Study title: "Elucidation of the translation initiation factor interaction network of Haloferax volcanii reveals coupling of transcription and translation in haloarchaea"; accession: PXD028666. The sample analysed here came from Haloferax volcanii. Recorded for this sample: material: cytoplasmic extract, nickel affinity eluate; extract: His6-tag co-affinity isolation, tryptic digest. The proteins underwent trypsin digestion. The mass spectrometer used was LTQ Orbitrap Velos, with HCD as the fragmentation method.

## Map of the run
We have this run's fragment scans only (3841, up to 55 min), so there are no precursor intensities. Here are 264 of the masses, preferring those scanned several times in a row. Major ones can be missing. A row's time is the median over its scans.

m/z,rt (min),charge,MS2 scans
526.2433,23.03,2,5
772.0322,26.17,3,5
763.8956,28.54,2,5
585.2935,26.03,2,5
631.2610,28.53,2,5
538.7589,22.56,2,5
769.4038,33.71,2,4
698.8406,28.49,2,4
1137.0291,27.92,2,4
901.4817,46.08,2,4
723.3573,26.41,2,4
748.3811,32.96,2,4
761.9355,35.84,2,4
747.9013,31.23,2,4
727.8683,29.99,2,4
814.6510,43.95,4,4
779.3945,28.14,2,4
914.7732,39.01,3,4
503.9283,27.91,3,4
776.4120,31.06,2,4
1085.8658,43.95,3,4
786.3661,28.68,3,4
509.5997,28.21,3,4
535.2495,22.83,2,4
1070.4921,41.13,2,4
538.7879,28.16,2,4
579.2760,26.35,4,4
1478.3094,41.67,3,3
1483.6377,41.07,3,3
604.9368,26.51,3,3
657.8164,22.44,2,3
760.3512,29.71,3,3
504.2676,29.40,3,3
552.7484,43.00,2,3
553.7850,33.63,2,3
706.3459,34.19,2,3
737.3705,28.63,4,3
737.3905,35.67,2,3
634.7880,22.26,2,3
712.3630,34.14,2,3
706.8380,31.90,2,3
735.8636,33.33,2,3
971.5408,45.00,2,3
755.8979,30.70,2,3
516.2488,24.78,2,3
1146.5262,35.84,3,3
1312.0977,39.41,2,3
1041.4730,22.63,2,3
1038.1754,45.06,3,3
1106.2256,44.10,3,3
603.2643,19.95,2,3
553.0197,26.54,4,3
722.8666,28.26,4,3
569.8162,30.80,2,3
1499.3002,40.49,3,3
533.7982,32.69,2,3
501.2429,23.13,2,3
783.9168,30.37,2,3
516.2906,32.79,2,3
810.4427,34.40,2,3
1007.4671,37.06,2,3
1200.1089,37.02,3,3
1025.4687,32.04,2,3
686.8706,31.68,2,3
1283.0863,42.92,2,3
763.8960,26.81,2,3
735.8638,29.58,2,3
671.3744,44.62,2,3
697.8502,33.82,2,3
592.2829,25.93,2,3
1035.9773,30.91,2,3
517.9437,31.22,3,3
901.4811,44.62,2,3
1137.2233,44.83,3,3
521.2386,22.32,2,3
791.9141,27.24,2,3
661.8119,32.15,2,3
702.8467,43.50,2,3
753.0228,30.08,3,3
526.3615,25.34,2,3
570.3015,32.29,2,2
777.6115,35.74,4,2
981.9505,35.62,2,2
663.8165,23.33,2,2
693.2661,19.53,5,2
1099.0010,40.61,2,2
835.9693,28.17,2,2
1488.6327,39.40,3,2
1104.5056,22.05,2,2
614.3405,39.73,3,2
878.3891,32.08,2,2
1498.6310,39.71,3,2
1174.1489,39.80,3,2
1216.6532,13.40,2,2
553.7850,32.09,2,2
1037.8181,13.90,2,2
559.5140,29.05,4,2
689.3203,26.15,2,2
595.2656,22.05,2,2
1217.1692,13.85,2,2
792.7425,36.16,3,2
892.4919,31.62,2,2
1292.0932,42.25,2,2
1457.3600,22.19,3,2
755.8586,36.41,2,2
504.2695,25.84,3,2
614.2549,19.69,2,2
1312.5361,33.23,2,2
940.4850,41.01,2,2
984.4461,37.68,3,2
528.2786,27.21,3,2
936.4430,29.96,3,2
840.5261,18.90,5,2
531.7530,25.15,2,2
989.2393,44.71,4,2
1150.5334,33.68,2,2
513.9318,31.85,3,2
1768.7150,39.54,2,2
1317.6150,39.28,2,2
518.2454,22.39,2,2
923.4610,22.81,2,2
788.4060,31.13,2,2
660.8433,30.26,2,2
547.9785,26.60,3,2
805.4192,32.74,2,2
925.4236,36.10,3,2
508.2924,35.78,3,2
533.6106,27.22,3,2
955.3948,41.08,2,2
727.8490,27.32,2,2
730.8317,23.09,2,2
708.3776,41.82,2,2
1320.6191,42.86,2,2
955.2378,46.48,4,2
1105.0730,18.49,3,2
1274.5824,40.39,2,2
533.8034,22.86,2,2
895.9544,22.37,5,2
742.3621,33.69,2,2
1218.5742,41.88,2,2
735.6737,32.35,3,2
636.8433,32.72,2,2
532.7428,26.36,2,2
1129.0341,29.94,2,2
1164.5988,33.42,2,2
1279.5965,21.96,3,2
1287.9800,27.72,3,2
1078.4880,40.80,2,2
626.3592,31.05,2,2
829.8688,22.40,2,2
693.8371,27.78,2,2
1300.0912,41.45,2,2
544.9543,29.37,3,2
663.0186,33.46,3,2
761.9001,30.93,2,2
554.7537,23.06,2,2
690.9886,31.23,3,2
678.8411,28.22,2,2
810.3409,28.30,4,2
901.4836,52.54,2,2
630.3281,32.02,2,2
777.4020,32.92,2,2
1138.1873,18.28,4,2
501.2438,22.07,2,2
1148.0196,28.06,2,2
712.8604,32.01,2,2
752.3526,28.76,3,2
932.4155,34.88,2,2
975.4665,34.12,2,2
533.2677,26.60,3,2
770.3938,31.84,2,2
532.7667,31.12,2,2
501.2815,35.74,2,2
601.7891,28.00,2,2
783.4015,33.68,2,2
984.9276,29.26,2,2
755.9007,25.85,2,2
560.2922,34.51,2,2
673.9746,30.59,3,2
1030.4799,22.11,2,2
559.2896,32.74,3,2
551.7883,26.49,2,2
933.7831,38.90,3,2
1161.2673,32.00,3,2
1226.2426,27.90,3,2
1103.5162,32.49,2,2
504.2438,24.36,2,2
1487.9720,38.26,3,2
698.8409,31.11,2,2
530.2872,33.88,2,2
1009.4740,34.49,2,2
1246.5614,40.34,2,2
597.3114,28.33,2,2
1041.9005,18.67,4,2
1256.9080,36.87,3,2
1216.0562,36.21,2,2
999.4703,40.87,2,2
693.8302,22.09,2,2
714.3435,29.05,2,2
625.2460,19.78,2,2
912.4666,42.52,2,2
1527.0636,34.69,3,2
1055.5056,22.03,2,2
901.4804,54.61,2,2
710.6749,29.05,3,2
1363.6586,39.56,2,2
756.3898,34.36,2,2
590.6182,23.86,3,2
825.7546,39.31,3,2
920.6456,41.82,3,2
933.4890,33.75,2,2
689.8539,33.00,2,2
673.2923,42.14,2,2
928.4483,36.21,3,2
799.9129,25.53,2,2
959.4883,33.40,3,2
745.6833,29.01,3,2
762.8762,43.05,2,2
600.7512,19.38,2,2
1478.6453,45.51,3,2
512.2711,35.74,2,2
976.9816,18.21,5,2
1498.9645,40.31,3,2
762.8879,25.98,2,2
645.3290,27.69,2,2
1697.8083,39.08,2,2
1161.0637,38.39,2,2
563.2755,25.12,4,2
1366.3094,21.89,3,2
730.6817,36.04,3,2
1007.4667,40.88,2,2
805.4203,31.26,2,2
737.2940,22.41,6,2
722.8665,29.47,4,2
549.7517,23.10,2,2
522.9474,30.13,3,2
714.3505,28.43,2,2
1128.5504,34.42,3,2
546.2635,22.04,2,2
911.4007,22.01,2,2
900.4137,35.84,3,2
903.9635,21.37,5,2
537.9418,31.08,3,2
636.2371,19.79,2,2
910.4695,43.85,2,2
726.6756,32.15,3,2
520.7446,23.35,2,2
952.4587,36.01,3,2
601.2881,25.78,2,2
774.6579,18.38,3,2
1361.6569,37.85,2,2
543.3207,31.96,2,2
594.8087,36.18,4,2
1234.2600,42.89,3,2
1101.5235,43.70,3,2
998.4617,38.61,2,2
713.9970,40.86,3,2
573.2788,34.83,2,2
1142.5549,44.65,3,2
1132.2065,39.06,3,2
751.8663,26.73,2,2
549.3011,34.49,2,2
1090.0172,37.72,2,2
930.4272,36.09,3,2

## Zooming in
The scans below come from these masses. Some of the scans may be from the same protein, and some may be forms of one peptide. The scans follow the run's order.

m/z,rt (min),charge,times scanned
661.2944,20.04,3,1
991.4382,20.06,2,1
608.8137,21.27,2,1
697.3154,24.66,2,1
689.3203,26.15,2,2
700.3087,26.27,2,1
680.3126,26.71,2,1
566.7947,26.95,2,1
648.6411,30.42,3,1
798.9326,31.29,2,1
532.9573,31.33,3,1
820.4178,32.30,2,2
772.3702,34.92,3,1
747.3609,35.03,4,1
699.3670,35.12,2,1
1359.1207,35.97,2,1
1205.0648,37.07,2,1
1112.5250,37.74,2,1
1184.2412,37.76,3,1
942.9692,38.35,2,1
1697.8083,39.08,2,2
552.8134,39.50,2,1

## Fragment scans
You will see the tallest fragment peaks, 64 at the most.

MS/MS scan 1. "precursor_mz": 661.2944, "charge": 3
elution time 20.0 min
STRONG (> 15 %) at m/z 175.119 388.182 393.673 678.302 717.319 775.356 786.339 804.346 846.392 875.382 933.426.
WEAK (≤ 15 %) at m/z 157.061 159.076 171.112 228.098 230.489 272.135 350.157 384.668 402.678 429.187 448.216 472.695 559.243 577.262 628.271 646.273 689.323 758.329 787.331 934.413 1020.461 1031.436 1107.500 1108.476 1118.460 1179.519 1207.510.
Putative IDs:
* RDEGTSASASSSAPTESADR (confidence 99%)
From: 2-oxo acid dehydrogenase subunit E2 (JK351_06820, A0A8T5CPC6)
Assigned peaks:
* 175.119 = y(1)
* 448.216 = y(4)
* 577.262 = y(5)
* 678.302 = y(6)
* 775.356 = y(7)
* 388.182 = y(7)²⁺
* 846.392 = y(8)
* 933.426 = y(9)
* 1020.461 = y(10)
* 1107.500 = y(11)
* 272.135 = b(2)
* 559.243 = b(5)
* 646.273 = b(6)
* 717.319 = b(7)
* 804.346 = b(8)
* 402.678 = b(8)²⁺
* 875.382 = b(9)
* 1207.510 = b(13)
* 758.329 = y(7)-NH3
* 628.271 = b(6)-H2O
* 350.157 = b(7)-H2O²⁺
* 786.339 = b(8)-H2O
* 787.331 = b(8)-NH3
* 393.673 = b(8)-H2O²⁺
* 429.187 = b(9)-H2O²⁺
* 1031.436 = b(11)-H2O
* 1118.460 = b(12)-H2O
* 689.323 = a(7)
* 1179.519 = a(13)
* 159.076 = GT internal

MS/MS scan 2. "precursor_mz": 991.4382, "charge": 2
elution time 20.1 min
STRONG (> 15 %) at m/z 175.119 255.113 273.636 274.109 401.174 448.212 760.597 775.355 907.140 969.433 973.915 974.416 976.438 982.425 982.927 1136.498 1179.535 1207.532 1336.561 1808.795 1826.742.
The same neutral mass as scan 1, at another charge and at about the same time. Shared peaks include scan 1's b(13), y(1), y(4) and y(7).
Putative IDs:
* RDEGTSASASSSAPTESADR (confidence 90%)
From: 2-oxo acid dehydrogenase subunit E2 (JK351_06820, A0A8T5CPC6)
Assigned peaks:
* 175.119 = y(1)
* 448.212 = y(4)
* 775.355 = y(7)
* 401.174 = b(3)
* 1136.498 = b(12)
* 1207.532 = b(13)
* 255.113 = b(2)-NH3
* 982.425 = precursor-H2O²⁺
* 982.927 = precursor-NH3²⁺

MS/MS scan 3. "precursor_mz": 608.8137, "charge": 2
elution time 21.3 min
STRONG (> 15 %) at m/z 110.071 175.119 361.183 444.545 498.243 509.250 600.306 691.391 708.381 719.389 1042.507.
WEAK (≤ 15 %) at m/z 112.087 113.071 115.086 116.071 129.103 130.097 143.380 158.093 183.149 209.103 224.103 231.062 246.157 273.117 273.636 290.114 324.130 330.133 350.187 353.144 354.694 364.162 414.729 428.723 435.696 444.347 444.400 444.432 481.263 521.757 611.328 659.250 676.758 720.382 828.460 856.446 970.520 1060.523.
Putative IDs: none found

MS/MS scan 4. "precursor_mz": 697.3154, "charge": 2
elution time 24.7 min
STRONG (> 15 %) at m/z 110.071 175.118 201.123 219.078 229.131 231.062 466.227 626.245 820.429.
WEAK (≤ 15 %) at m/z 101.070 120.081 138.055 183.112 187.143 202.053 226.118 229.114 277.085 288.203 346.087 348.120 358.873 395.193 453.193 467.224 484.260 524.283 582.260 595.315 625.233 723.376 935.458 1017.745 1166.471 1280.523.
Putative IDs: unassigned

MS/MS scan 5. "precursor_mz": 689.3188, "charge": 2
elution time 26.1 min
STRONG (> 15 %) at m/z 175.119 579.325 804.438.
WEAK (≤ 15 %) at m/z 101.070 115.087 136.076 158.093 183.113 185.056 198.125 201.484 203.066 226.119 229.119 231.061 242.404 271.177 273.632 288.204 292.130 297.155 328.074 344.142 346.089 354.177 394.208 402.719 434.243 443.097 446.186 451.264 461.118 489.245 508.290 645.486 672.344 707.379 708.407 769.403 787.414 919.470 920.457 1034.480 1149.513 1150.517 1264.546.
Putative IDs:
* IDDDDPQAGYLR (confidence 99%)
From: DUF3209 family protein (GOC85_11635, A0A8T5C829)
Assigned peaks:
* 175.119 = y(1)
* 288.204 = y(2)
* 451.264 = y(3)
* 508.290 = y(4)
* 579.325 = y(5)
* 707.379 = y(6)
* 804.438 = y(7)
* 402.719 = y(7)²⁺
* 919.470 = y(8)
* 1034.480 = y(9)
* 1149.513 = y(10)
* 1264.546 = y(11)
* 229.119 = b(2)
* 344.142 = b(3)
* 158.093 = y(1)-NH3
* 271.177 = y(2)-NH3
* 434.243 = y(3)-NH3
* 787.414 = y(7)-NH3
* 394.208 = y(7)-NH3²⁺
* 198.125 = PQ-CO internal
* 203.066 = DD-CO internal
* 226.119 = PQ internal
* 231.061 = DD internal
* 292.130 = AGY internal
* 297.155 = PQA internal
* 346.089 = DDD internal
* 354.177 = PQAG internal
* 461.118 = DDDD internal
* 101.070 = imm(Q)
* 136.076 = imm(Y)
* 1150.517 = y(10) M+1

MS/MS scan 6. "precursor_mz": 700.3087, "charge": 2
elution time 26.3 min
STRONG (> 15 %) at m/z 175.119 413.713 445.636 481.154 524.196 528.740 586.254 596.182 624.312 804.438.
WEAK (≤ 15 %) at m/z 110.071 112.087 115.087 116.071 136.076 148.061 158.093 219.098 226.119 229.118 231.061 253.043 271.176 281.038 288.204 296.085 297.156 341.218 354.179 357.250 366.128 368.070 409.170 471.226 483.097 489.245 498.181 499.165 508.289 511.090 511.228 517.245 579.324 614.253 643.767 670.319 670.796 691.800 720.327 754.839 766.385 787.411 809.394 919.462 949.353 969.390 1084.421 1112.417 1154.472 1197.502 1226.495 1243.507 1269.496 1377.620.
Relative to scan 5, this peptide measures about 21.98 Da heavier. Shared peaks include scan 5's b(2), y(1), y(2), y(4), y(5), y(7) and y(8). Shifted by that mass: that scan's b(3) to 366.128.
Putative IDs:
* IDDDDPQAGYLR with a sodium ion in place of a proton (+21.982 Da) (unlocalised) (confidence 90%)
From: DUF3209 family protein (GOC85_11635, A0A8T5C829)
Assigned peaks:
* 175.119 = y(1)
* 288.204 = y(2)
* 508.289 = y(4)
* 579.324 = y(5)
* 804.438 = y(7)
* 919.462 = y(8)
* 586.254 = y(10)²⁺
* 643.767 = y(11)²⁺
* 229.118 = b(2)
* 366.128 = b(3)
* 481.154 = b(4)
* 596.182 = b(5)
* 949.353 = b(9)
* 1112.417 = b(10)
* 158.093 = y(1)-NH3
* 271.176 = y(2)-NH3
* 787.411 = y(7)-NH3
* 1154.472 = y(10)-NH3
* 1269.496 = y(11)-NH3
* 1084.421 = a(10)
* 691.800 = precursor-NH3²⁺
* 226.119 = PQ internal
* 231.061 = DD internal
* 253.043 = DD[+21.9819] internal
* 297.156 = PQA internal
* 354.179 = PQAG internal
* 368.070 = DD[+21.9819]D internal
* 483.097 = DD[+21.9819]DD internal
* 112.087 = imm(R-NH3)
* 136.076 = imm(Y)

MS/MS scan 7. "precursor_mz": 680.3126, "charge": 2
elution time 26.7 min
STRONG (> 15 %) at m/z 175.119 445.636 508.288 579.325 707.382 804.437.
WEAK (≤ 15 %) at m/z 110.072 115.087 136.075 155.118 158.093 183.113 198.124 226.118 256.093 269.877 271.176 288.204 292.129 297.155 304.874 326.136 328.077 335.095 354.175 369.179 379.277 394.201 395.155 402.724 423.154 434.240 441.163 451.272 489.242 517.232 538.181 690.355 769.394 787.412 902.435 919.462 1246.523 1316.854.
Putative IDs:
* ID[-18.0106]DDDPQAGYLR (confidence 40%)
* IDD[-18.0106]DDPQAGYLR (confidence 40%)
* IDDD[-18.0106]DPQAGYLR (confidence 5%)
The site of the modification is ambiguous.
From: DUF3209 family protein (GOC85_11635, A0A8T5C829)
Assigned peaks for the first candidate:
* 175.119 = y(1)
* 288.204 = y(2)
* 451.272 = y(3)
* 508.288 = y(4)
* 579.325 = y(5)
* 707.382 = y(6)
* 804.437 = y(7)
* 402.724 = y(7)²⁺
* 919.462 = y(8)
* 1246.523 = y(11)
* 326.136 = b(3)
* 441.163 = b(4)
* 158.093 = y(1)-NH3
* 271.176 = y(2)-NH3
* 434.240 = y(3)-NH3
* 690.355 = y(6)-NH3
* 787.412 = y(7)-NH3
* 902.435 = y(8)-NH3
* 423.154 = b(4)-H2O
* 538.181 = b(5)-H2O
* 183.113 = a(2)
* 198.124 = PQ-CO internal
* 226.118 = PQ internal
* 292.129 = AGY internal
* 297.155 = PQA internal
* 328.077 = D[-18.0106]DD internal
* 354.175 = PQAG internal
* 136.075 = imm(Y)

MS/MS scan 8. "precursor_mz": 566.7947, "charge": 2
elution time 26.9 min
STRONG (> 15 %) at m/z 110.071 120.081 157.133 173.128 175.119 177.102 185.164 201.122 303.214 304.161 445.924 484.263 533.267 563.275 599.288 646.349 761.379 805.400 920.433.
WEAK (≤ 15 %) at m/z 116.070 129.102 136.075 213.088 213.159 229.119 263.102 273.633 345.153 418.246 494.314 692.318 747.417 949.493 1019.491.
Putative IDs:
* LVDLESEATR (confidence 99%)
From: DUF3209 family protein (GOC85_11635, A0A8T5C829)
Assigned peaks:
* 175.119 = y(1)
* 563.275 = y(5)
* 692.318 = y(6)
* 805.400 = y(7)
* 920.433 = y(8)
* 1019.491 = y(9)
* 213.159 = b(2)
* 273.633 = y(5)-NH3²⁺
* 185.164 = a(2)

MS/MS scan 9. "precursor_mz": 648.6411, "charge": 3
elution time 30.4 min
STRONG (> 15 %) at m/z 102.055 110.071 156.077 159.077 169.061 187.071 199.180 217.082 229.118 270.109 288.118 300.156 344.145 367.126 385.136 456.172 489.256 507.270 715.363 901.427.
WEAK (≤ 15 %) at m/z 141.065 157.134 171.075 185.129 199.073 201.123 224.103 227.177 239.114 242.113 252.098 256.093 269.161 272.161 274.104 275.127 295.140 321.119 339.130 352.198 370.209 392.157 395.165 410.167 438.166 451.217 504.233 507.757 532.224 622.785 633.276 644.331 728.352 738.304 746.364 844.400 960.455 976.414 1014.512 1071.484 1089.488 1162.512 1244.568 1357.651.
Putative IDs:
* EGTDALLDDLGEAHHTLH (confidence 99%)
From: DUF3209 family protein (GOC85_11635, A0A8T5C829)
Assigned peaks:
* 156.077 = y(1)
* 269.161 = y(2)
* 370.209 = y(3)
* 507.270 = y(4)
* 644.331 = y(5)
* 715.363 = y(6)
* 844.400 = y(7)
* 901.427 = y(8)
* 451.217 = y(8)²⁺
* 1014.512 = y(9)
* 507.757 = y(9)²⁺
* 1244.568 = y(11)
* 622.785 = y(11)²⁺
* 1357.651 = y(12)
* 187.071 = b(2)
* 288.118 = b(3)
* 352.198 = y(3)-H2O
* 489.256 = y(4)-H2O
* 169.061 = b(2)-H2O
* 270.109 = b(3)-H2O
* 385.136 = b(4)-H2O
* 456.172 = b(5)-H2O
* 102.055 = a(1)
* 159.077 = a(2)
* 157.134 = AL-CO internal
* 185.129 = AL internal
* 199.073 = TD-H2O internal
* 199.180 = LL-CO internal
* 201.123 = LD-CO internal
* 217.082 = TD internal
* 227.177 = LL internal
* 229.118 = LD internal
* 239.114 = HT internal
* 256.093 = GTD-H2O internal
* 274.104 = GTD internal
* 275.127 = HH internal
* 300.156 = DAL internal
* 344.145 = LDD internal
* 395.165 = GEAH internal
* 110.071 = imm(H)

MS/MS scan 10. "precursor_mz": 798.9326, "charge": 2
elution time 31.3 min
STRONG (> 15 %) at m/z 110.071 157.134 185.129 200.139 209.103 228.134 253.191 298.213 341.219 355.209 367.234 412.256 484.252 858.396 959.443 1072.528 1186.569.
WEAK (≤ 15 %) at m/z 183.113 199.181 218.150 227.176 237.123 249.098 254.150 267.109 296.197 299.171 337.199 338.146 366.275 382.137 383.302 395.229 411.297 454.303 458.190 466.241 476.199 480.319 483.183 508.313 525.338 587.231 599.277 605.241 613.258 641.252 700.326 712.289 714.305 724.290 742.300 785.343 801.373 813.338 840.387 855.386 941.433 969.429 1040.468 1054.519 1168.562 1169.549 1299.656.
Putative IDs:
* LALLNITGTTDEHAK (confidence 99%)
From: DUF3209 family protein (GOC85_11635, A0A8T5C829)
Assigned peaks:
* 218.150 = y(2)
* 355.209 = y(3)
* 484.252 = y(4)
* 599.277 = y(5)
* 700.326 = y(6)
* 801.373 = y(7)
* 858.396 = y(8)
* 959.443 = y(9)
* 1072.528 = y(10)
* 1186.569 = y(11)
* 1299.656 = y(12)
* 185.129 = b(2)
* 298.213 = b(3)
* 411.297 = b(4)
* 525.338 = b(5)
* 200.139 = y(2)-H2O
* 337.199 = y(3)-H2O
* 466.241 = y(4)-H2O
* 840.387 = y(8)-H2O
* 941.433 = y(9)-H2O
* 1054.519 = y(10)-H2O
* 1168.562 = y(11)-H2O
* 1169.549 = y(11)-NH3
* 508.313 = b(5)-NH3
* 157.134 = a(2)
* 383.302 = a(4)
* 199.181 = LL-CO internal
* 209.103 = HA internal
* 227.176 = LL internal
* 228.134 = LN internal
* 249.098 = EH-H2O internal
* 267.109 = EH internal
* 338.146 = EHA internal
* 341.219 = LLN internal
* 382.137 = DEH internal
* 412.256 = ALLN internal
* 454.303 = LLNI internal
* 483.183 = TDEH internal
* 110.071 = imm(H)

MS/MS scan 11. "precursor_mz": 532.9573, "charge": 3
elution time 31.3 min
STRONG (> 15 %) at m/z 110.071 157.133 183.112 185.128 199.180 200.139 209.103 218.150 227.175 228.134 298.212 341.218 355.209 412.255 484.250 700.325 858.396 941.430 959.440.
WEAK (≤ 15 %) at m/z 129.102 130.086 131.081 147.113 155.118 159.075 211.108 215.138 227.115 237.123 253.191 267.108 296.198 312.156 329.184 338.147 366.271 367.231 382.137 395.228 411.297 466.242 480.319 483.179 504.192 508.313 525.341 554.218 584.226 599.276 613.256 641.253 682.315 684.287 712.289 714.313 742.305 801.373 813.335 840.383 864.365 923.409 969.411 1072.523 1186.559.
The same neutral mass as scan 10, at another charge and at about the same time. The peaks in common include scan 10's y(4), y(5), y(6), y(7), y(8), y(9), y(10) and y(11).
Putative IDs:
* LALLNITGTTDEHAK (confidence 99%)
From: DUF3209 family protein (GOC85_11635, A0A8T5C829)
Assigned peaks:
* 147.113 = y(1)
* 218.150 = y(2)
* 355.209 = y(3)
* 484.250 = y(4)
* 599.276 = y(5)
* 700.325 = y(6)
* 801.373 = y(7)
* 858.396 = y(8)
* 959.440 = y(9)
* 1072.523 = y(10)
* 1186.559 = y(11)
* 185.128 = b(2)
* 298.212 = b(3)
* 411.297 = b(4)
* 525.341 = b(5)
* 129.102 = y(1)-H2O
* 130.086 = y(1)-NH3
* 200.139 = y(2)-H2O
* 466.242 = y(4)-H2O
* 682.315 = y(6)-H2O
* 840.383 = y(8)-H2O
* 941.430 = y(9)-H2O
* 508.313 = b(5)-NH3
* 157.133 = a(2)
* 131.081 = TG-CO internal
* 159.075 = TG internal
* 199.180 = LL-CO internal
* 209.103 = HA internal
* 215.138 = IT internal
* 227.175 = LL internal
* 228.134 = LN internal
* 267.108 = EH internal
* 329.184 = NIT internal
* 338.147 = EHA internal
* 341.218 = LLN internal
* 382.137 = DEH internal
* 412.255 = ALLN internal
* 110.071 = imm(H)

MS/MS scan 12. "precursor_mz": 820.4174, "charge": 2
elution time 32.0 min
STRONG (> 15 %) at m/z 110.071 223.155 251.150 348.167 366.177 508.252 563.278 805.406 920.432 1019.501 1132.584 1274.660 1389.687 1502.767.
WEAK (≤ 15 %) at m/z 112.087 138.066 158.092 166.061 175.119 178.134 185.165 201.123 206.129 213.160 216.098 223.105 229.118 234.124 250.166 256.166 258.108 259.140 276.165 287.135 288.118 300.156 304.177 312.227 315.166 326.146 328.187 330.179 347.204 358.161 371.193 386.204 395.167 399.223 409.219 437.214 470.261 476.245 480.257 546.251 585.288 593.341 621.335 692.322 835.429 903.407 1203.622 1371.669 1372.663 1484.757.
Against scan 8, the neutral mass is about 507.25 Da heavier. Recurring here: scan 8's y(1), y(5), y(6), y(7), y(8) and y(9).
Putative IDs:
* HLDAALVDLESEATR (confidence 99%)
From: DUF3209 family protein (GOC85_11635, A0A8T5C829)
Assigned peaks:
* 175.119 = y(1)
* 276.165 = y(2)
* 347.204 = y(3)
* 476.245 = y(4)
* 563.278 = y(5)
* 692.322 = y(6)
* 805.406 = y(7)
* 920.432 = y(8)
* 1019.501 = y(9)
* 1132.584 = y(10)
* 1203.622 = y(11)
* 1274.660 = y(12)
* 1389.687 = y(13)
* 1502.767 = y(14)
* 251.150 = b(2)
* 366.177 = b(3)
* 437.214 = b(4)
* 508.252 = b(5)
* 621.335 = b(6)
* 835.429 = b(8)
* 158.092 = y(1)-NH3
* 259.140 = y(2)-NH3
* 330.179 = y(3)-NH3
* 546.251 = y(5)-NH3
* 903.407 = y(8)-NH3
* 1371.669 = y(13)-H2O
* 1372.663 = y(13)-NH3
* 1484.757 = y(14)-H2O
* 348.167 = b(3)-H2O
* 409.219 = b(8)-H2O²⁺
* 223.155 = a(2)
* 480.257 = a(5)
* 593.341 = a(6)
* 185.165 = LV-CO internal
* 201.123 = LD-CO internal
* 213.160 = LV internal
* 229.118 = LD internal
* 256.166 = AAL internal
* 258.108 = DAA internal
* 288.118 = SEA internal
* 300.156 = LDA internal
* 328.187 = LVD internal
* 358.161 = DLE internal
* 371.193 = LDAA internal
* 399.223 = ALVD internal
* 110.071 = imm(H)
* 112.087 = imm(R-NH3)

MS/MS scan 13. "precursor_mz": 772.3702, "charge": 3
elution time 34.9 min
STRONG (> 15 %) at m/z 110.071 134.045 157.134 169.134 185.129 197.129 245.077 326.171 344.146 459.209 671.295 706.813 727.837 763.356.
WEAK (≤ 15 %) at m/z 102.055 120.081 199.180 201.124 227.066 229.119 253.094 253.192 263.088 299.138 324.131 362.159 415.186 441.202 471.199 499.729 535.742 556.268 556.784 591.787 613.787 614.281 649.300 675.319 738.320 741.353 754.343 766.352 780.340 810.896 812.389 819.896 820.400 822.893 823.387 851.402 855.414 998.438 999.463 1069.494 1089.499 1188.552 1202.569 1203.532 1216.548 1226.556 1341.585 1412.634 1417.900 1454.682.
Putative IDs:
* ALLDDLGEAHHTLHDAFPVED (confidence 90%)
From: DUF3209 family protein (GOC85_11635, A0A8T5C829)
Assigned peaks:
* 134.045 = y(1)
* 263.088 = y(2)
* 362.159 = y(3)
* 459.209 = y(4)
* 185.129 = b(2)
* 819.896 = b(15)²⁺
* 855.414 = b(16)²⁺
* 245.077 = y(2)-H2O
* 344.146 = y(3)-H2O
* 441.202 = y(4)-H2O
* 810.896 = b(15)-H2O²⁺
* 157.134 = a(2)
* 169.134 = PV-CO internal
* 197.129 = PV internal
* 201.124 = LD-CO internal
* 229.119 = LD internal
* 253.094 = HD internal
* 324.131 = HDA internal
* 326.171 = PVE internal
* 415.186 = DLGE internal
* 471.199 = HDAF internal
* 102.055 = imm(E)
* 110.071 = imm(H)
* 120.081 = imm(F)
* 820.400 = b(15)²⁺ M+1

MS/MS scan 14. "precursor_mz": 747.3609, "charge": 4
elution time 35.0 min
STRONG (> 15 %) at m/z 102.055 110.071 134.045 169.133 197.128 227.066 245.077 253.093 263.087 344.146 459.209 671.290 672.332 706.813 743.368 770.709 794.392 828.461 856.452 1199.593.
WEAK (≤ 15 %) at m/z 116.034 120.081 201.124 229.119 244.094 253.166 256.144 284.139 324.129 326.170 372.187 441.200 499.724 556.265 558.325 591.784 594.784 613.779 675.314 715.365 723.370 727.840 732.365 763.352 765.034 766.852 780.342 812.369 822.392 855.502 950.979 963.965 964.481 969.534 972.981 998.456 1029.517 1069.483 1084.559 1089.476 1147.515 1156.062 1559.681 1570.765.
Relative to scan 13, the neutral mass is about 671.33 Da heavier. The peaks in common include scan 13's y(1), y(2) and y(4). Moved by the same mass: scan 13's b(2) to 856.452 (b(8) here).
Putative IDs:
* LREGTDALLDDLGEAHHTLHDAFPVED (confidence 99%)
From: DUF3209 family protein (GOC85_11635, A0A8T5C829)
Assigned peaks:
* 134.045 = y(1)
* 263.087 = y(2)
* 459.209 = y(4)
* 672.332 = b(6)
* 743.368 = b(7)
* 372.187 = b(7)²⁺
* 856.452 = b(8)
* 969.534 = b(9)
* 1084.559 = b(10)
* 1199.593 = b(11)
* 972.981 = b(18)²⁺
* 1029.517 = b(19)²⁺
* 732.365 = b(20)³⁺
* 770.709 = b(21)³⁺
* 794.392 = b(22)³⁺
* 116.034 = y(1)-H2O
* 245.077 = y(2)-H2O
* 344.146 = y(3)-H2O
* 441.200 = y(4)-H2O
* 253.166 = b(2)-NH3
* 591.784 = b(11)-NH3²⁺
* 963.965 = b(18)-H2O²⁺
* 828.461 = a(8)
* 169.133 = PV-CO internal
* 197.128 = PV internal
* 201.124 = LD-CO internal
* 229.119 = LD internal
* 253.093 = HD internal
* 324.129 = HDA internal
* 326.170 = PVE internal
* 102.055 = imm(E)
* 110.071 = imm(H)
* 120.081 = imm(F)

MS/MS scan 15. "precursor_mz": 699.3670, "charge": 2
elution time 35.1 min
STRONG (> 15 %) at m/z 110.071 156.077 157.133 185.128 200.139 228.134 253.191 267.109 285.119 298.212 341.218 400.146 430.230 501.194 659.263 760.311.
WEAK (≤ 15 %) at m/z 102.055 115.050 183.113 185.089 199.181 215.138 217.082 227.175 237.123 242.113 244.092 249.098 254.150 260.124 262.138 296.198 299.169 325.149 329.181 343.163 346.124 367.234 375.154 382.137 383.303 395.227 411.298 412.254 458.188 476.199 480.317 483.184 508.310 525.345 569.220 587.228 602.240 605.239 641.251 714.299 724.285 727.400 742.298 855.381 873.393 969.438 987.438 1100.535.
Relative to scan 11, the neutral mass is about 199.13 Da lighter. The peaks in common include scan 11's b(2), b(3), b(4) and b(5). Moved by the same mass: scan 11's y(3) to 156.077 (y(1) here), y(4) to 285.119 (y(2) here), y(5) to 400.146 (y(3) here), y(6) to 501.194 (y(4) here), y(7) to 602.240 (y(5) here).
Putative IDs:
* LALLNITGTTDEH (confidence 99%)
From: DUF3209 family protein (GOC85_11635, A0A8T5C829)
Assigned peaks:
* 156.077 = y(1)
* 285.119 = y(2)
* 400.146 = y(3)
* 501.194 = y(4)
* 602.240 = y(5)
* 659.263 = y(6)
* 760.311 = y(7)
* 873.393 = y(8)
* 987.438 = y(9)
* 185.128 = b(2)
* 298.212 = b(3)
* 411.298 = b(4)
* 525.345 = b(5)
* 267.109 = y(2)-H2O
* 382.137 = y(3)-H2O
* 483.184 = y(4)-H2O
* 641.251 = y(6)-H2O
* 742.298 = y(7)-H2O
* 855.381 = y(8)-H2O
* 508.310 = b(5)-NH3
* 157.133 = a(2)
* 383.303 = a(4)
* 199.181 = LL-CO internal
* 200.139 = LN-CO internal
* 215.138 = IT internal
* 217.082 = TD internal
* 227.175 = LL internal
* 228.134 = LN internal
* 242.113 = TGT-H2O internal
* 260.124 = TGT internal
* 329.181 = NIT internal
* 341.218 = LLN internal
* 346.124 = TDE internal
* 375.154 = GTTD internal
* 412.254 = ALLN internal
* 102.055 = imm(E)
* 110.071 = imm(H)

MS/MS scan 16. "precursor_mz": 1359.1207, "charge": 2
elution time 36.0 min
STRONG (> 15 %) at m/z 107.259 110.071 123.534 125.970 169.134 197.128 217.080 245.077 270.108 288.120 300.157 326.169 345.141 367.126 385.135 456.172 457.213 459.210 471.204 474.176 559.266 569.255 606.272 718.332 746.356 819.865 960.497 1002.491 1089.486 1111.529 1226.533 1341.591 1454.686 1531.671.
Putative IDs:
* EGTDALLDDLGEAHHTLHDAFPVED (confidence 60%)
* something else (confidence 40%)
From: DUF3209 family protein (GOC85_11635, A0A8T5C829), if the peptide is right
Assigned peaks:
* 459.210 = y(4)
* 606.272 = y(5)
* 288.120 = b(3)
* 474.176 = b(5)
* 245.077 = y(2)-H2O
* 270.108 = b(3)-H2O
* 385.135 = b(4)-H2O
* 456.172 = b(5)-H2O
* 569.255 = b(6)-H2O
* 169.134 = PV-CO internal
* 197.128 = PV internal
* 217.080 = TD internal
* 300.157 = DAL internal
* 326.169 = PVE internal
* 345.141 = GTDA internal
* 110.071 = imm(H)

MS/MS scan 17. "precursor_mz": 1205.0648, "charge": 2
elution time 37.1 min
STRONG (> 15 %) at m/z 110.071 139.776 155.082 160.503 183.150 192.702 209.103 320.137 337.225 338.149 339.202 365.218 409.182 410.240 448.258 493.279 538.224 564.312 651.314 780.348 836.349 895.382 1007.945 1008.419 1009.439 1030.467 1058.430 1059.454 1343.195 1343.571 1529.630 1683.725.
Putative IDs:
* HAEAELEDYLGDADPGPIQALAN (confidence 99%)
From: DUF3209 family protein (GOC85_11635, A0A8T5C829)
Assigned peaks:
* 209.103 = b(2)
* 338.149 = b(3)
* 409.182 = b(4)
* 538.224 = b(5)
* 651.314 = b(6)
* 780.348 = b(7)
* 895.382 = b(8)
* 1058.430 = b(9)
* 1343.571 = b(12)
* 1529.630 = b(14)
* 1683.725 = b(16)
* 320.137 = b(3)-H2O
* 155.082 = PG internal
* 339.202 = PIQ internal
* 365.218 = PGPI internal
* 410.240 = PIQA internal
* 493.279 = PGPIQ internal
* 564.312 = PGPIQA internal
* 110.071 = imm(H)

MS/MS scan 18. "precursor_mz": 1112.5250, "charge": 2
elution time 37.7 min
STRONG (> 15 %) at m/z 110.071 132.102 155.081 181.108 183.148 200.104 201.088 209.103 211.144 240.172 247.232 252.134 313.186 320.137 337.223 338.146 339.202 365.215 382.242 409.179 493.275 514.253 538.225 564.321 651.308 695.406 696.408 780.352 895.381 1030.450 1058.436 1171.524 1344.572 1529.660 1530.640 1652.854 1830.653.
Relative to scan 17, this peptide measures about 185.08 Da lighter. Recurring here: that scan's b(2), b(3), b(4), b(5), b(6), b(7), b(8) and b(9).
Putative IDs:
* HAEAELEDYLGDADPGPIQAL (confidence 99%)
From: DUF3209 family protein (GOC85_11635, A0A8T5C829)
Assigned peaks:
* 132.102 = y(1)
* 695.406 = y(7)
* 209.103 = b(2)
* 338.146 = b(3)
* 409.179 = b(4)
* 538.225 = b(5)
* 651.308 = b(6)
* 780.352 = b(7)
* 895.381 = b(8)
* 1058.436 = b(9)
* 1171.524 = b(10)
* 313.186 = y(3)-H2O
* 320.137 = b(3)-H2O
* 181.108 = a(2)
* 1030.450 = a(9)
* 155.081 = PG internal
* 183.148 = PI-CO internal
* 200.104 = QA internal
* 201.088 = AE internal
* 211.144 = PI internal
* 252.134 = PGP internal
* 339.202 = PIQ internal
* 365.215 = PGPI internal
* 493.275 = PGPIQ internal
* 110.071 = imm(H)

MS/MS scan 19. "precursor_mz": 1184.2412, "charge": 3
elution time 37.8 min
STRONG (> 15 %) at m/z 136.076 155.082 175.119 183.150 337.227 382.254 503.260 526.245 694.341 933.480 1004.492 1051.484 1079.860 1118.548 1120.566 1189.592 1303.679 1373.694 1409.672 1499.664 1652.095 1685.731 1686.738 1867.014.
Putative IDs:
* RHAEAELEDYLGDADPGPIQALANATTLDEAQR (confidence 90%)
From: DUF3209 family protein (GOC85_11635, A0A8T5C829)
Assigned peaks:
* 175.119 = y(1)
* 503.260 = y(4)
* 933.480 = y(8)
* 1004.492 = y(9)
* 1118.548 = y(10)
* 1189.592 = y(11)
* 1373.694 = y(13)
* 1051.484 = b(9)
* 526.245 = b(9)²⁺
* 1499.664 = b(13)
* 1685.731 = b(15)
* 155.082 = PG internal
* 136.076 = imm(Y)
* 1686.738 = b(15) M+1

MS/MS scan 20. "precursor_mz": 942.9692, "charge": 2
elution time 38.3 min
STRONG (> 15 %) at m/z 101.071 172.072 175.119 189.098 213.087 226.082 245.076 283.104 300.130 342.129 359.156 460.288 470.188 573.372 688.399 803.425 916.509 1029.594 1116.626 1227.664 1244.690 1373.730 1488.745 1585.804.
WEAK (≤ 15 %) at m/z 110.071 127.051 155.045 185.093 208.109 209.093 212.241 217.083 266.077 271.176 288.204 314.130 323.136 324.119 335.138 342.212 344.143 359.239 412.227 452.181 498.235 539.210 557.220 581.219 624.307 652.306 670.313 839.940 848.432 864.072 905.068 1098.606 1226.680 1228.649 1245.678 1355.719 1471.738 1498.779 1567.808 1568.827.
Putative IDs:
* GNQPDEQSLIDDLTALR (confidence 99%)
From: SCO family protein (JK351_00670, A0A8T5CHB2)
Assigned peaks:
* 175.119 = y(1)
* 288.204 = y(2)
* 359.239 = y(3)
* 460.288 = y(4)
* 573.372 = y(5)
* 688.399 = y(6)
* 803.425 = y(7)
* 916.509 = y(8)
* 1029.594 = y(9)
* 1116.626 = y(10)
* 1244.690 = y(11)
* 1373.730 = y(12)
* 1488.745 = y(13)
* 1585.804 = y(14)
* 172.072 = b(2)
* 300.130 = b(3)
* 271.176 = y(2)-NH3
* 342.212 = y(3)-NH3
* 1098.606 = y(10)-H2O
* 1226.680 = y(11)-H2O
* 1227.664 = y(11)-NH3
* 1355.719 = y(12)-H2O
* 1471.738 = y(13)-NH3
* 1567.808 = y(14)-H2O
* 848.432 = y(15)-H2O²⁺
* 155.045 = b(2)-NH3
* 283.104 = b(3)-NH3
* 185.093 = PD-CO internal
* 213.087 = PD internal
* 217.083 = DE-CO internal
* 245.076 = DE internal
* 324.119 = PDE-H2O internal
* 342.129 = PDE internal
* 344.143 = IDD internal
* 470.188 = QPDE internal
* 557.220 = PDEQS internal
* 101.071 = imm(Q)

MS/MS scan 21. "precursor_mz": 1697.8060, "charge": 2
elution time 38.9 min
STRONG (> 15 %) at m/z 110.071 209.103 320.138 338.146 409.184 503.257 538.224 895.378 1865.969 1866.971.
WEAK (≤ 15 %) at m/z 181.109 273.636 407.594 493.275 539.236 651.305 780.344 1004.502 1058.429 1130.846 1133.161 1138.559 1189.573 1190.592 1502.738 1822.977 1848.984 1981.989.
Against scan 19, the neutral mass is about 156.10 Da lighter. Shared peaks include that scan's y(4), y(9) and y(11). Moved by the same mass: scan 19's b(9) to 895.378 (b(8) here).
Putative IDs:
* HAEAELEDYLGDADPGPIQALANATTLDEAQR (confidence 90%)
From: DUF3209 family protein (GOC85_11635, A0A8T5C829)
Assigned peaks:
* 503.257 = y(4)
* 1004.502 = y(9)
* 1189.573 = y(11)
* 1865.969 = y(18)
* 209.103 = b(2)
* 338.146 = b(3)
* 409.184 = b(4)
* 538.224 = b(5)
* 651.305 = b(6)
* 780.344 = b(7)
* 895.378 = b(8)
* 1058.429 = b(9)
* 320.138 = b(3)-H2O
* 181.109 = a(2)
* 493.275 = PGPIQ internal
* 110.071 = imm(H)
* 1866.971 = y(18) M+1

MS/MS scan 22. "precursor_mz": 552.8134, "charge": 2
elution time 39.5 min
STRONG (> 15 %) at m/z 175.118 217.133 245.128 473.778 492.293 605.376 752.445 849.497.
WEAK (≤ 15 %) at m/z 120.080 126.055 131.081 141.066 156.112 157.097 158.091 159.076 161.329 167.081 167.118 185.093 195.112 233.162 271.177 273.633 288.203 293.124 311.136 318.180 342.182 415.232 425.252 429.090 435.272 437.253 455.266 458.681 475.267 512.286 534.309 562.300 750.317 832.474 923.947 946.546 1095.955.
Putative IDs:
* ASPPFLGFLR (confidence 99%)
From: CTP synthase (pyrG, A0A8T5C8X1)
Assigned peaks:
* 175.118 = y(1)
* 288.203 = y(2)
* 435.272 = y(3)
* 492.293 = y(4)
* 605.376 = y(5)
* 752.445 = y(6)
* 849.497 = y(7)
* 425.252 = y(7)²⁺
* 946.546 = y(8)
* 473.778 = y(8)²⁺
* 159.076 = b(2)
* 158.091 = y(1)-NH3
* 271.177 = y(2)-NH3
* 475.267 = y(4)-NH3
* 832.474 = y(7)-NH3
* 141.066 = b(2)-H2O
* 131.081 = a(2)
* 157.097 = SP-CO internal
* 167.081 = SP-H2O internal
* 167.118 = PP-CO internal
* 185.093 = SP internal
* 195.112 = PP internal
* 217.133 = PF-CO internal
* 245.128 = PF internal
* 318.180 = FLG internal
* 342.182 = PPF internal
* 415.232 = PFLG internal
* 455.266 = PPFL internal
* 512.286 = PPFLG internal
* 562.300 = PFLGF internal
* 120.080 = imm(F)

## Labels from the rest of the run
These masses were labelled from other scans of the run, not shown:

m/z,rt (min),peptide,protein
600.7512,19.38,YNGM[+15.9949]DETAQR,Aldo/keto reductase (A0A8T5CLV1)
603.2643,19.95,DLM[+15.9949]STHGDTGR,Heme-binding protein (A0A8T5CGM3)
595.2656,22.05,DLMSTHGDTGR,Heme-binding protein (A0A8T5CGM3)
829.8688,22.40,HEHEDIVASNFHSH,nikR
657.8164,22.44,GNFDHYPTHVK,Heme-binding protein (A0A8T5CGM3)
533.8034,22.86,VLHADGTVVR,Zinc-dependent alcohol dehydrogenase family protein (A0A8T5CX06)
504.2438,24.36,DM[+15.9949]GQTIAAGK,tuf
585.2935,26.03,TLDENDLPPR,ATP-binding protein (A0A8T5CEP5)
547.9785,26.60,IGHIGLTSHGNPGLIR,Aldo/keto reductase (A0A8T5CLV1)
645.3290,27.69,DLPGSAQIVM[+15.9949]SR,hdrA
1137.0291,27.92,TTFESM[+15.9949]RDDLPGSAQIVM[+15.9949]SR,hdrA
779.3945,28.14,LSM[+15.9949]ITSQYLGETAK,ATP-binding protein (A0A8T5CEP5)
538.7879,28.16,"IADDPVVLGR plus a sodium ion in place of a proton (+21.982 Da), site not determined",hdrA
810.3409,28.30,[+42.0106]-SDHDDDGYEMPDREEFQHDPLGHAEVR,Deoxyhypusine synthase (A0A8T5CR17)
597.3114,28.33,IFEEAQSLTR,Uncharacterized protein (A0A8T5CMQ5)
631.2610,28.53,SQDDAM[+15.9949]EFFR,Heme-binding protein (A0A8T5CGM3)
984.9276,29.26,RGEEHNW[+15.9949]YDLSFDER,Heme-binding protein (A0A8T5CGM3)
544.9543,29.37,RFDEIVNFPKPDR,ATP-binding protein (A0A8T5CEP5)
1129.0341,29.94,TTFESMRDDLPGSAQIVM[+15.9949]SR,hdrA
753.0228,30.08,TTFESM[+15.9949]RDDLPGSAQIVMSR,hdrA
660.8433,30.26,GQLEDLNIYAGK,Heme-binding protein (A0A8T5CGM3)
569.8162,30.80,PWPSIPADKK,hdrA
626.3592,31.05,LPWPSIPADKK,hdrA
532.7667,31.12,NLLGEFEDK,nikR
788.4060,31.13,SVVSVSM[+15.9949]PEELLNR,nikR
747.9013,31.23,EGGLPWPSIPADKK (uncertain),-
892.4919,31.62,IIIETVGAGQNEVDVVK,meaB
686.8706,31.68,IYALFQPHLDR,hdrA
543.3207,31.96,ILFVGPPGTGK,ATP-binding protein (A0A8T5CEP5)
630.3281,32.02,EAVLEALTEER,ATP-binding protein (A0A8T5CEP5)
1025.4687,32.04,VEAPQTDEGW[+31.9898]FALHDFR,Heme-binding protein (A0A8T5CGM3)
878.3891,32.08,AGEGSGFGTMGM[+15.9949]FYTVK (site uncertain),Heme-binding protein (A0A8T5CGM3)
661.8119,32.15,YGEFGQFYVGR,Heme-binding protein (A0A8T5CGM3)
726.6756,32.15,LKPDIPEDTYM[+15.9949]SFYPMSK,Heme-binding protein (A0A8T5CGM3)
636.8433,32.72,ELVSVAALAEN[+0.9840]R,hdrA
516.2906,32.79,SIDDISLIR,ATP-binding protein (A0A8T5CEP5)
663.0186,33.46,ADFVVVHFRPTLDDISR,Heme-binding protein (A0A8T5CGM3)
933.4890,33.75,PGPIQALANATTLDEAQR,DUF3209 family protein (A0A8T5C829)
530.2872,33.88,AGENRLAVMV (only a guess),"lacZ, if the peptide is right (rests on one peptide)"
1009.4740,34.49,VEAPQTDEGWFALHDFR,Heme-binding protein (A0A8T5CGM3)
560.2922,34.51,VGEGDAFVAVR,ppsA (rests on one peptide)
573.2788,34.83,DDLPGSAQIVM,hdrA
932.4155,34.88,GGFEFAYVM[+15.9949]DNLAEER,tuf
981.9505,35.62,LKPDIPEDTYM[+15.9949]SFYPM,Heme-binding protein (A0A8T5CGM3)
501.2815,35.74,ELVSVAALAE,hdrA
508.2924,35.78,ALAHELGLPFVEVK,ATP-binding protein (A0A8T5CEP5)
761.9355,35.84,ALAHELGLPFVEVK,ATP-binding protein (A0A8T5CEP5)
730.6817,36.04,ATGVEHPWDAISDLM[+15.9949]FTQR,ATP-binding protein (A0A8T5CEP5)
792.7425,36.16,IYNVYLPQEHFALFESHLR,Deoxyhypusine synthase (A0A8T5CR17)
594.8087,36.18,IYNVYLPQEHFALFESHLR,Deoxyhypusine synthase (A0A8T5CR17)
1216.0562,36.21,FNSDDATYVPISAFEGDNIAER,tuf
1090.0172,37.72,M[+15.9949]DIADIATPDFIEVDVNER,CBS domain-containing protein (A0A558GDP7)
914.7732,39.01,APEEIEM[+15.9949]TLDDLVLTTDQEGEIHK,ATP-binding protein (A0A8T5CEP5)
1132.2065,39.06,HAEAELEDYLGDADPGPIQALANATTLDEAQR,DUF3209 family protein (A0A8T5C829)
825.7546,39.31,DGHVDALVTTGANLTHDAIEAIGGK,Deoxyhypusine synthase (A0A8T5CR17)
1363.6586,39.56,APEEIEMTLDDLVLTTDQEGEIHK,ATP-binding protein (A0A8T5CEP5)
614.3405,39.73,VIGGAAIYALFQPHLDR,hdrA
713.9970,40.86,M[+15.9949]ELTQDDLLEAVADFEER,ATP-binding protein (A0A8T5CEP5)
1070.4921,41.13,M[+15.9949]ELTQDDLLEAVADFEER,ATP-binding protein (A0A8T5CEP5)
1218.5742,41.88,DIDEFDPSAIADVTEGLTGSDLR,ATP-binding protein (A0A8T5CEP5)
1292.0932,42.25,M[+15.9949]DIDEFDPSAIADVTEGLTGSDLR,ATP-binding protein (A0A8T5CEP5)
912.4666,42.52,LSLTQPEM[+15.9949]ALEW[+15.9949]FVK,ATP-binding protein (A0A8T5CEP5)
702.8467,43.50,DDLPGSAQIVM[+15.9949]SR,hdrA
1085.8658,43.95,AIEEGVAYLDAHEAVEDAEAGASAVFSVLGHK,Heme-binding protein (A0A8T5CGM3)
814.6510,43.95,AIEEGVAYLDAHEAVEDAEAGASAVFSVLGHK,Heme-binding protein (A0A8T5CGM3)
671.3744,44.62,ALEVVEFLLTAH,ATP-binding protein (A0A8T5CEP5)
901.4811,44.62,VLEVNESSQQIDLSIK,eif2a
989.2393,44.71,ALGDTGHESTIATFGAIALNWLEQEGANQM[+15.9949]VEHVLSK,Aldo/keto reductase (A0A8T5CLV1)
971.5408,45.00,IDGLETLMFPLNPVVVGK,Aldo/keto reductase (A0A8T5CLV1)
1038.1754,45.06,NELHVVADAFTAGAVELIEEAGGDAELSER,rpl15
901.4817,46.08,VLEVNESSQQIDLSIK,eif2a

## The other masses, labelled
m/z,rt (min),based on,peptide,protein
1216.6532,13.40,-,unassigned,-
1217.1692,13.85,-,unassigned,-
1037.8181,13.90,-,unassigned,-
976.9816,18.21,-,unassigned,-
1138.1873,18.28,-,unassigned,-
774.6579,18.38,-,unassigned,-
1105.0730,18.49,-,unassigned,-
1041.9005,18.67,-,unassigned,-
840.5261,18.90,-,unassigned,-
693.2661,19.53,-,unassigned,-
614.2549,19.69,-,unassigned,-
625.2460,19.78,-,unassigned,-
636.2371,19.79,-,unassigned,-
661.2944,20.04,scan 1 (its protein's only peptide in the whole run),RDEGTSASASSSAPTESADR,2-oxo acid dehydrogenase subunit E2 (A0A8T5CPC6) (rests on one peptide)
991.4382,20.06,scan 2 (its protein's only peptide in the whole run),RDEGTSASASSSAPTESADR,2-oxo acid dehydrogenase subunit E2 (A0A8T5CPC6) (rests on one peptide)
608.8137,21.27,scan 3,unassigned,-
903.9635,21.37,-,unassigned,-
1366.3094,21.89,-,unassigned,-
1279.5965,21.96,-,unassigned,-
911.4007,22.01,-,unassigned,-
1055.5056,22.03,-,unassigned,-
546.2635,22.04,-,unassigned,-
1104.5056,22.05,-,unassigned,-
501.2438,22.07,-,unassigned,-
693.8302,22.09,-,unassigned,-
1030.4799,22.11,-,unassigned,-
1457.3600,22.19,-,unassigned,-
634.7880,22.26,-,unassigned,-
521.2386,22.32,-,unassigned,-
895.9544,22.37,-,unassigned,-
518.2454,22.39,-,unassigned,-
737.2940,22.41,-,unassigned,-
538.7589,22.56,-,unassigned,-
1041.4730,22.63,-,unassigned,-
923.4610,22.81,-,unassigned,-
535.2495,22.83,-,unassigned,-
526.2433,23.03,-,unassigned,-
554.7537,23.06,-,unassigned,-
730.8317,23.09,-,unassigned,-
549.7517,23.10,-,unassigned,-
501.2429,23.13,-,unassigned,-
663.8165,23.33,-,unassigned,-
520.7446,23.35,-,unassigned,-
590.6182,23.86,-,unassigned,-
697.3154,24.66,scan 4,unassigned,-
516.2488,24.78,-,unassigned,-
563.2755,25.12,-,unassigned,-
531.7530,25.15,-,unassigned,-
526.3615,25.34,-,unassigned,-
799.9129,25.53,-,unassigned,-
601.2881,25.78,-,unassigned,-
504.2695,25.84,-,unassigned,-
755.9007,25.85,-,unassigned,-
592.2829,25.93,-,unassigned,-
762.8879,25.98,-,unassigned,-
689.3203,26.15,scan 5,IDDDDPQAGYLR,DUF3209 family protein (A0A8T5C829)
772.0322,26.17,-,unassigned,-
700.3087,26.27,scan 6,IDDDDPQAGYLR with a sodium ion in place of a proton (+21.982 Da) (unlocalised),DUF3209 family protein (A0A8T5C829)
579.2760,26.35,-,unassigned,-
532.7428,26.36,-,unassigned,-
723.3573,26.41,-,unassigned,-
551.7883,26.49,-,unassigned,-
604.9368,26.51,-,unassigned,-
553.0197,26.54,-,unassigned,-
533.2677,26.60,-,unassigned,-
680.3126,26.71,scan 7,ID[-18.0106]DDDPQAGYLR (site uncertain),DUF3209 family protein (A0A8T5C829)
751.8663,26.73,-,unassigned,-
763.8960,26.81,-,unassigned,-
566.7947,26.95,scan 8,LVDLESEATR,DUF3209 family protein (A0A8T5C829)
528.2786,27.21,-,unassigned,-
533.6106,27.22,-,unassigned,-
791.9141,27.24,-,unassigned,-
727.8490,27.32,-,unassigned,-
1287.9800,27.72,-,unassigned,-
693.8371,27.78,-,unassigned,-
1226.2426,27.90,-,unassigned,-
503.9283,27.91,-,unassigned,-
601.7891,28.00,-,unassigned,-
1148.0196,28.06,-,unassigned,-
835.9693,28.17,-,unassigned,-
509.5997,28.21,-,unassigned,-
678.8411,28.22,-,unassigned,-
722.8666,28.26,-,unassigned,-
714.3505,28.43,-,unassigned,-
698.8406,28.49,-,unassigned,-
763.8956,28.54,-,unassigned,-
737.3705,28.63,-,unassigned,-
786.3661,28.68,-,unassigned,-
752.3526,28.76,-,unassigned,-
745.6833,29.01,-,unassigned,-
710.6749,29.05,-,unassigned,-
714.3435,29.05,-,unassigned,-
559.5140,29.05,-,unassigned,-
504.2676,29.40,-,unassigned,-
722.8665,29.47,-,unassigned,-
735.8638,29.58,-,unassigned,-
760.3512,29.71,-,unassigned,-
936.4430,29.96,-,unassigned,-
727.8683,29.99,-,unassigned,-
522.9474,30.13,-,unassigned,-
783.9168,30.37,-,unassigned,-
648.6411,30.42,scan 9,EGTDALLDDLGEAHHTLH,DUF3209 family protein (A0A8T5C829)
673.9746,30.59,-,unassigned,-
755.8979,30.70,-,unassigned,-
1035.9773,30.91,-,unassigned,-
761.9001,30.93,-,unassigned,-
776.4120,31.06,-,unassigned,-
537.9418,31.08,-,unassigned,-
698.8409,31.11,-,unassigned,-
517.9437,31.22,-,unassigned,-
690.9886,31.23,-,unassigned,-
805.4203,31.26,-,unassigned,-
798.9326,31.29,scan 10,LALLNITGTTDEHAK,DUF3209 family protein (A0A8T5C829)
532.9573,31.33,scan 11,LALLNITGTTDEHAK,DUF3209 family protein (A0A8T5C829)
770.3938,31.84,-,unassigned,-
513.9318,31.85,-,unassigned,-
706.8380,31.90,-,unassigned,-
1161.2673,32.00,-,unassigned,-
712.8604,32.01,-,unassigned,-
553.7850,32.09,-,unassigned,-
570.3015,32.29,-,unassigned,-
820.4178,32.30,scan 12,HLDAALVDLESEATR,DUF3209 family protein (A0A8T5C829)
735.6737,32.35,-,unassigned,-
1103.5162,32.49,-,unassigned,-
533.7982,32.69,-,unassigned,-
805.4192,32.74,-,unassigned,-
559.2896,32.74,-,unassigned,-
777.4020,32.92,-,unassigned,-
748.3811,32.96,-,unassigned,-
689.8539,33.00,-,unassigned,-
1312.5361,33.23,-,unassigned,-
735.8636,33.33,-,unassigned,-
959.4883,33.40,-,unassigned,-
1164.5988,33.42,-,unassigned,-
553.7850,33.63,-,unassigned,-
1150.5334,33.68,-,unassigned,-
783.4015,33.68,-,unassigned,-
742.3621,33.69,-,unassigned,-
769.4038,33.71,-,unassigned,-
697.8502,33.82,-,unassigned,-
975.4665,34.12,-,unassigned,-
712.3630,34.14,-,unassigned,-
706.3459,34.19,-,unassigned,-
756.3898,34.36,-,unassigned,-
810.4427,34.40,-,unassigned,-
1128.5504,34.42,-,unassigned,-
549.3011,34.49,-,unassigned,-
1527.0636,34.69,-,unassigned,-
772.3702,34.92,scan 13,ALLDDLGEAHHTLHDAFPVED,DUF3209 family protein (A0A8T5C829)
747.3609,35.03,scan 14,LREGTDALLDDLGEAHHTLHDAFPVED,DUF3209 family protein (A0A8T5C829)
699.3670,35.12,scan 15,LALLNITGTTDEH,DUF3209 family protein (A0A8T5C829)
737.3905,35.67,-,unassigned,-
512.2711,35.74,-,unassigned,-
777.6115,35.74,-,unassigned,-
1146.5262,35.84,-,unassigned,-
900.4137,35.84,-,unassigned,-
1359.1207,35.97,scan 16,EGTDALLDDLGEAHHTLHDAFPVED (uncertain),"DUF3209 family protein (A0A8T5C829), if the peptide is right"
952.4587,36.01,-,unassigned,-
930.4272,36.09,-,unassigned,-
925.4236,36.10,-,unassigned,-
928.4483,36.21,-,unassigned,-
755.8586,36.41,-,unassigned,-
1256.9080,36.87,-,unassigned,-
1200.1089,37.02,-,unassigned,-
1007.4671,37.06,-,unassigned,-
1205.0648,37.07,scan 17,HAEAELEDYLGDADPGPIQALAN,DUF3209 family protein (A0A8T5C829)
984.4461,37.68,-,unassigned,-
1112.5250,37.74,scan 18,HAEAELEDYLGDADPGPIQAL,DUF3209 family protein (A0A8T5C829)
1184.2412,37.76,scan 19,RHAEAELEDYLGDADPGPIQALANATTLDEAQR,DUF3209 family protein (A0A8T5C829)
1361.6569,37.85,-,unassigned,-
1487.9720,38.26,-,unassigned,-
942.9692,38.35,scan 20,GNQPDEQSLIDDLTALR,SCO family protein (A0A8T5CHB2)
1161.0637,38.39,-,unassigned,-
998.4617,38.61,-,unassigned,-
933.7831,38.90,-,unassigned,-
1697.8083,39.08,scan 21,HAEAELEDYLGDADPGPIQALANATTLDEAQR,DUF3209 family protein (A0A8T5C829)
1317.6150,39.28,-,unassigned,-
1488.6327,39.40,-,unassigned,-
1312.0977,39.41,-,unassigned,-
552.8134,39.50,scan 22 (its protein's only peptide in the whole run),ASPPFLGFLR,pyrG (rests on one peptide)
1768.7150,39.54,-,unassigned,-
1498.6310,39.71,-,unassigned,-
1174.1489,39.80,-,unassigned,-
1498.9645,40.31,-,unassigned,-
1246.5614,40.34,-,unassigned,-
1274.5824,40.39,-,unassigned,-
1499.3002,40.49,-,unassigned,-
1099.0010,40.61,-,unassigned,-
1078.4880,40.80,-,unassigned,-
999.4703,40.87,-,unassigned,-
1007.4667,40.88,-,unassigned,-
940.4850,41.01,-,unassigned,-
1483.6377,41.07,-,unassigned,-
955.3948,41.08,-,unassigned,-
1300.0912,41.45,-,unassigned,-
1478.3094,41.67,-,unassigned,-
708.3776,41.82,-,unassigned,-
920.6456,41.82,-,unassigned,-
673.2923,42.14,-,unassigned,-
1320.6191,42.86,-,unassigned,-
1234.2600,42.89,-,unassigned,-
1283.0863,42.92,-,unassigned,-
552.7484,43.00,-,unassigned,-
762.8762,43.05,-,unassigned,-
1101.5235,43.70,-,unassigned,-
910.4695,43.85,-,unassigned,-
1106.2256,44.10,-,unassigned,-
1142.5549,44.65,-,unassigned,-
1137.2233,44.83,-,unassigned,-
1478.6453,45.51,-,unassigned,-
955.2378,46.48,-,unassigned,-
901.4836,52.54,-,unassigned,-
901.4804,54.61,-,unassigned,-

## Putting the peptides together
- Scans 5, 6, 7, 8, 9, 10, 11, 12, 13, 14, 15, 17, 18, 19 and 21: 12 peptides of DUF3209 family protein (GOC85_11635, A0A8T5C829). These scans cover residues 11-85 and 101-127 of its 127 residues. Scan 16 may belong here too.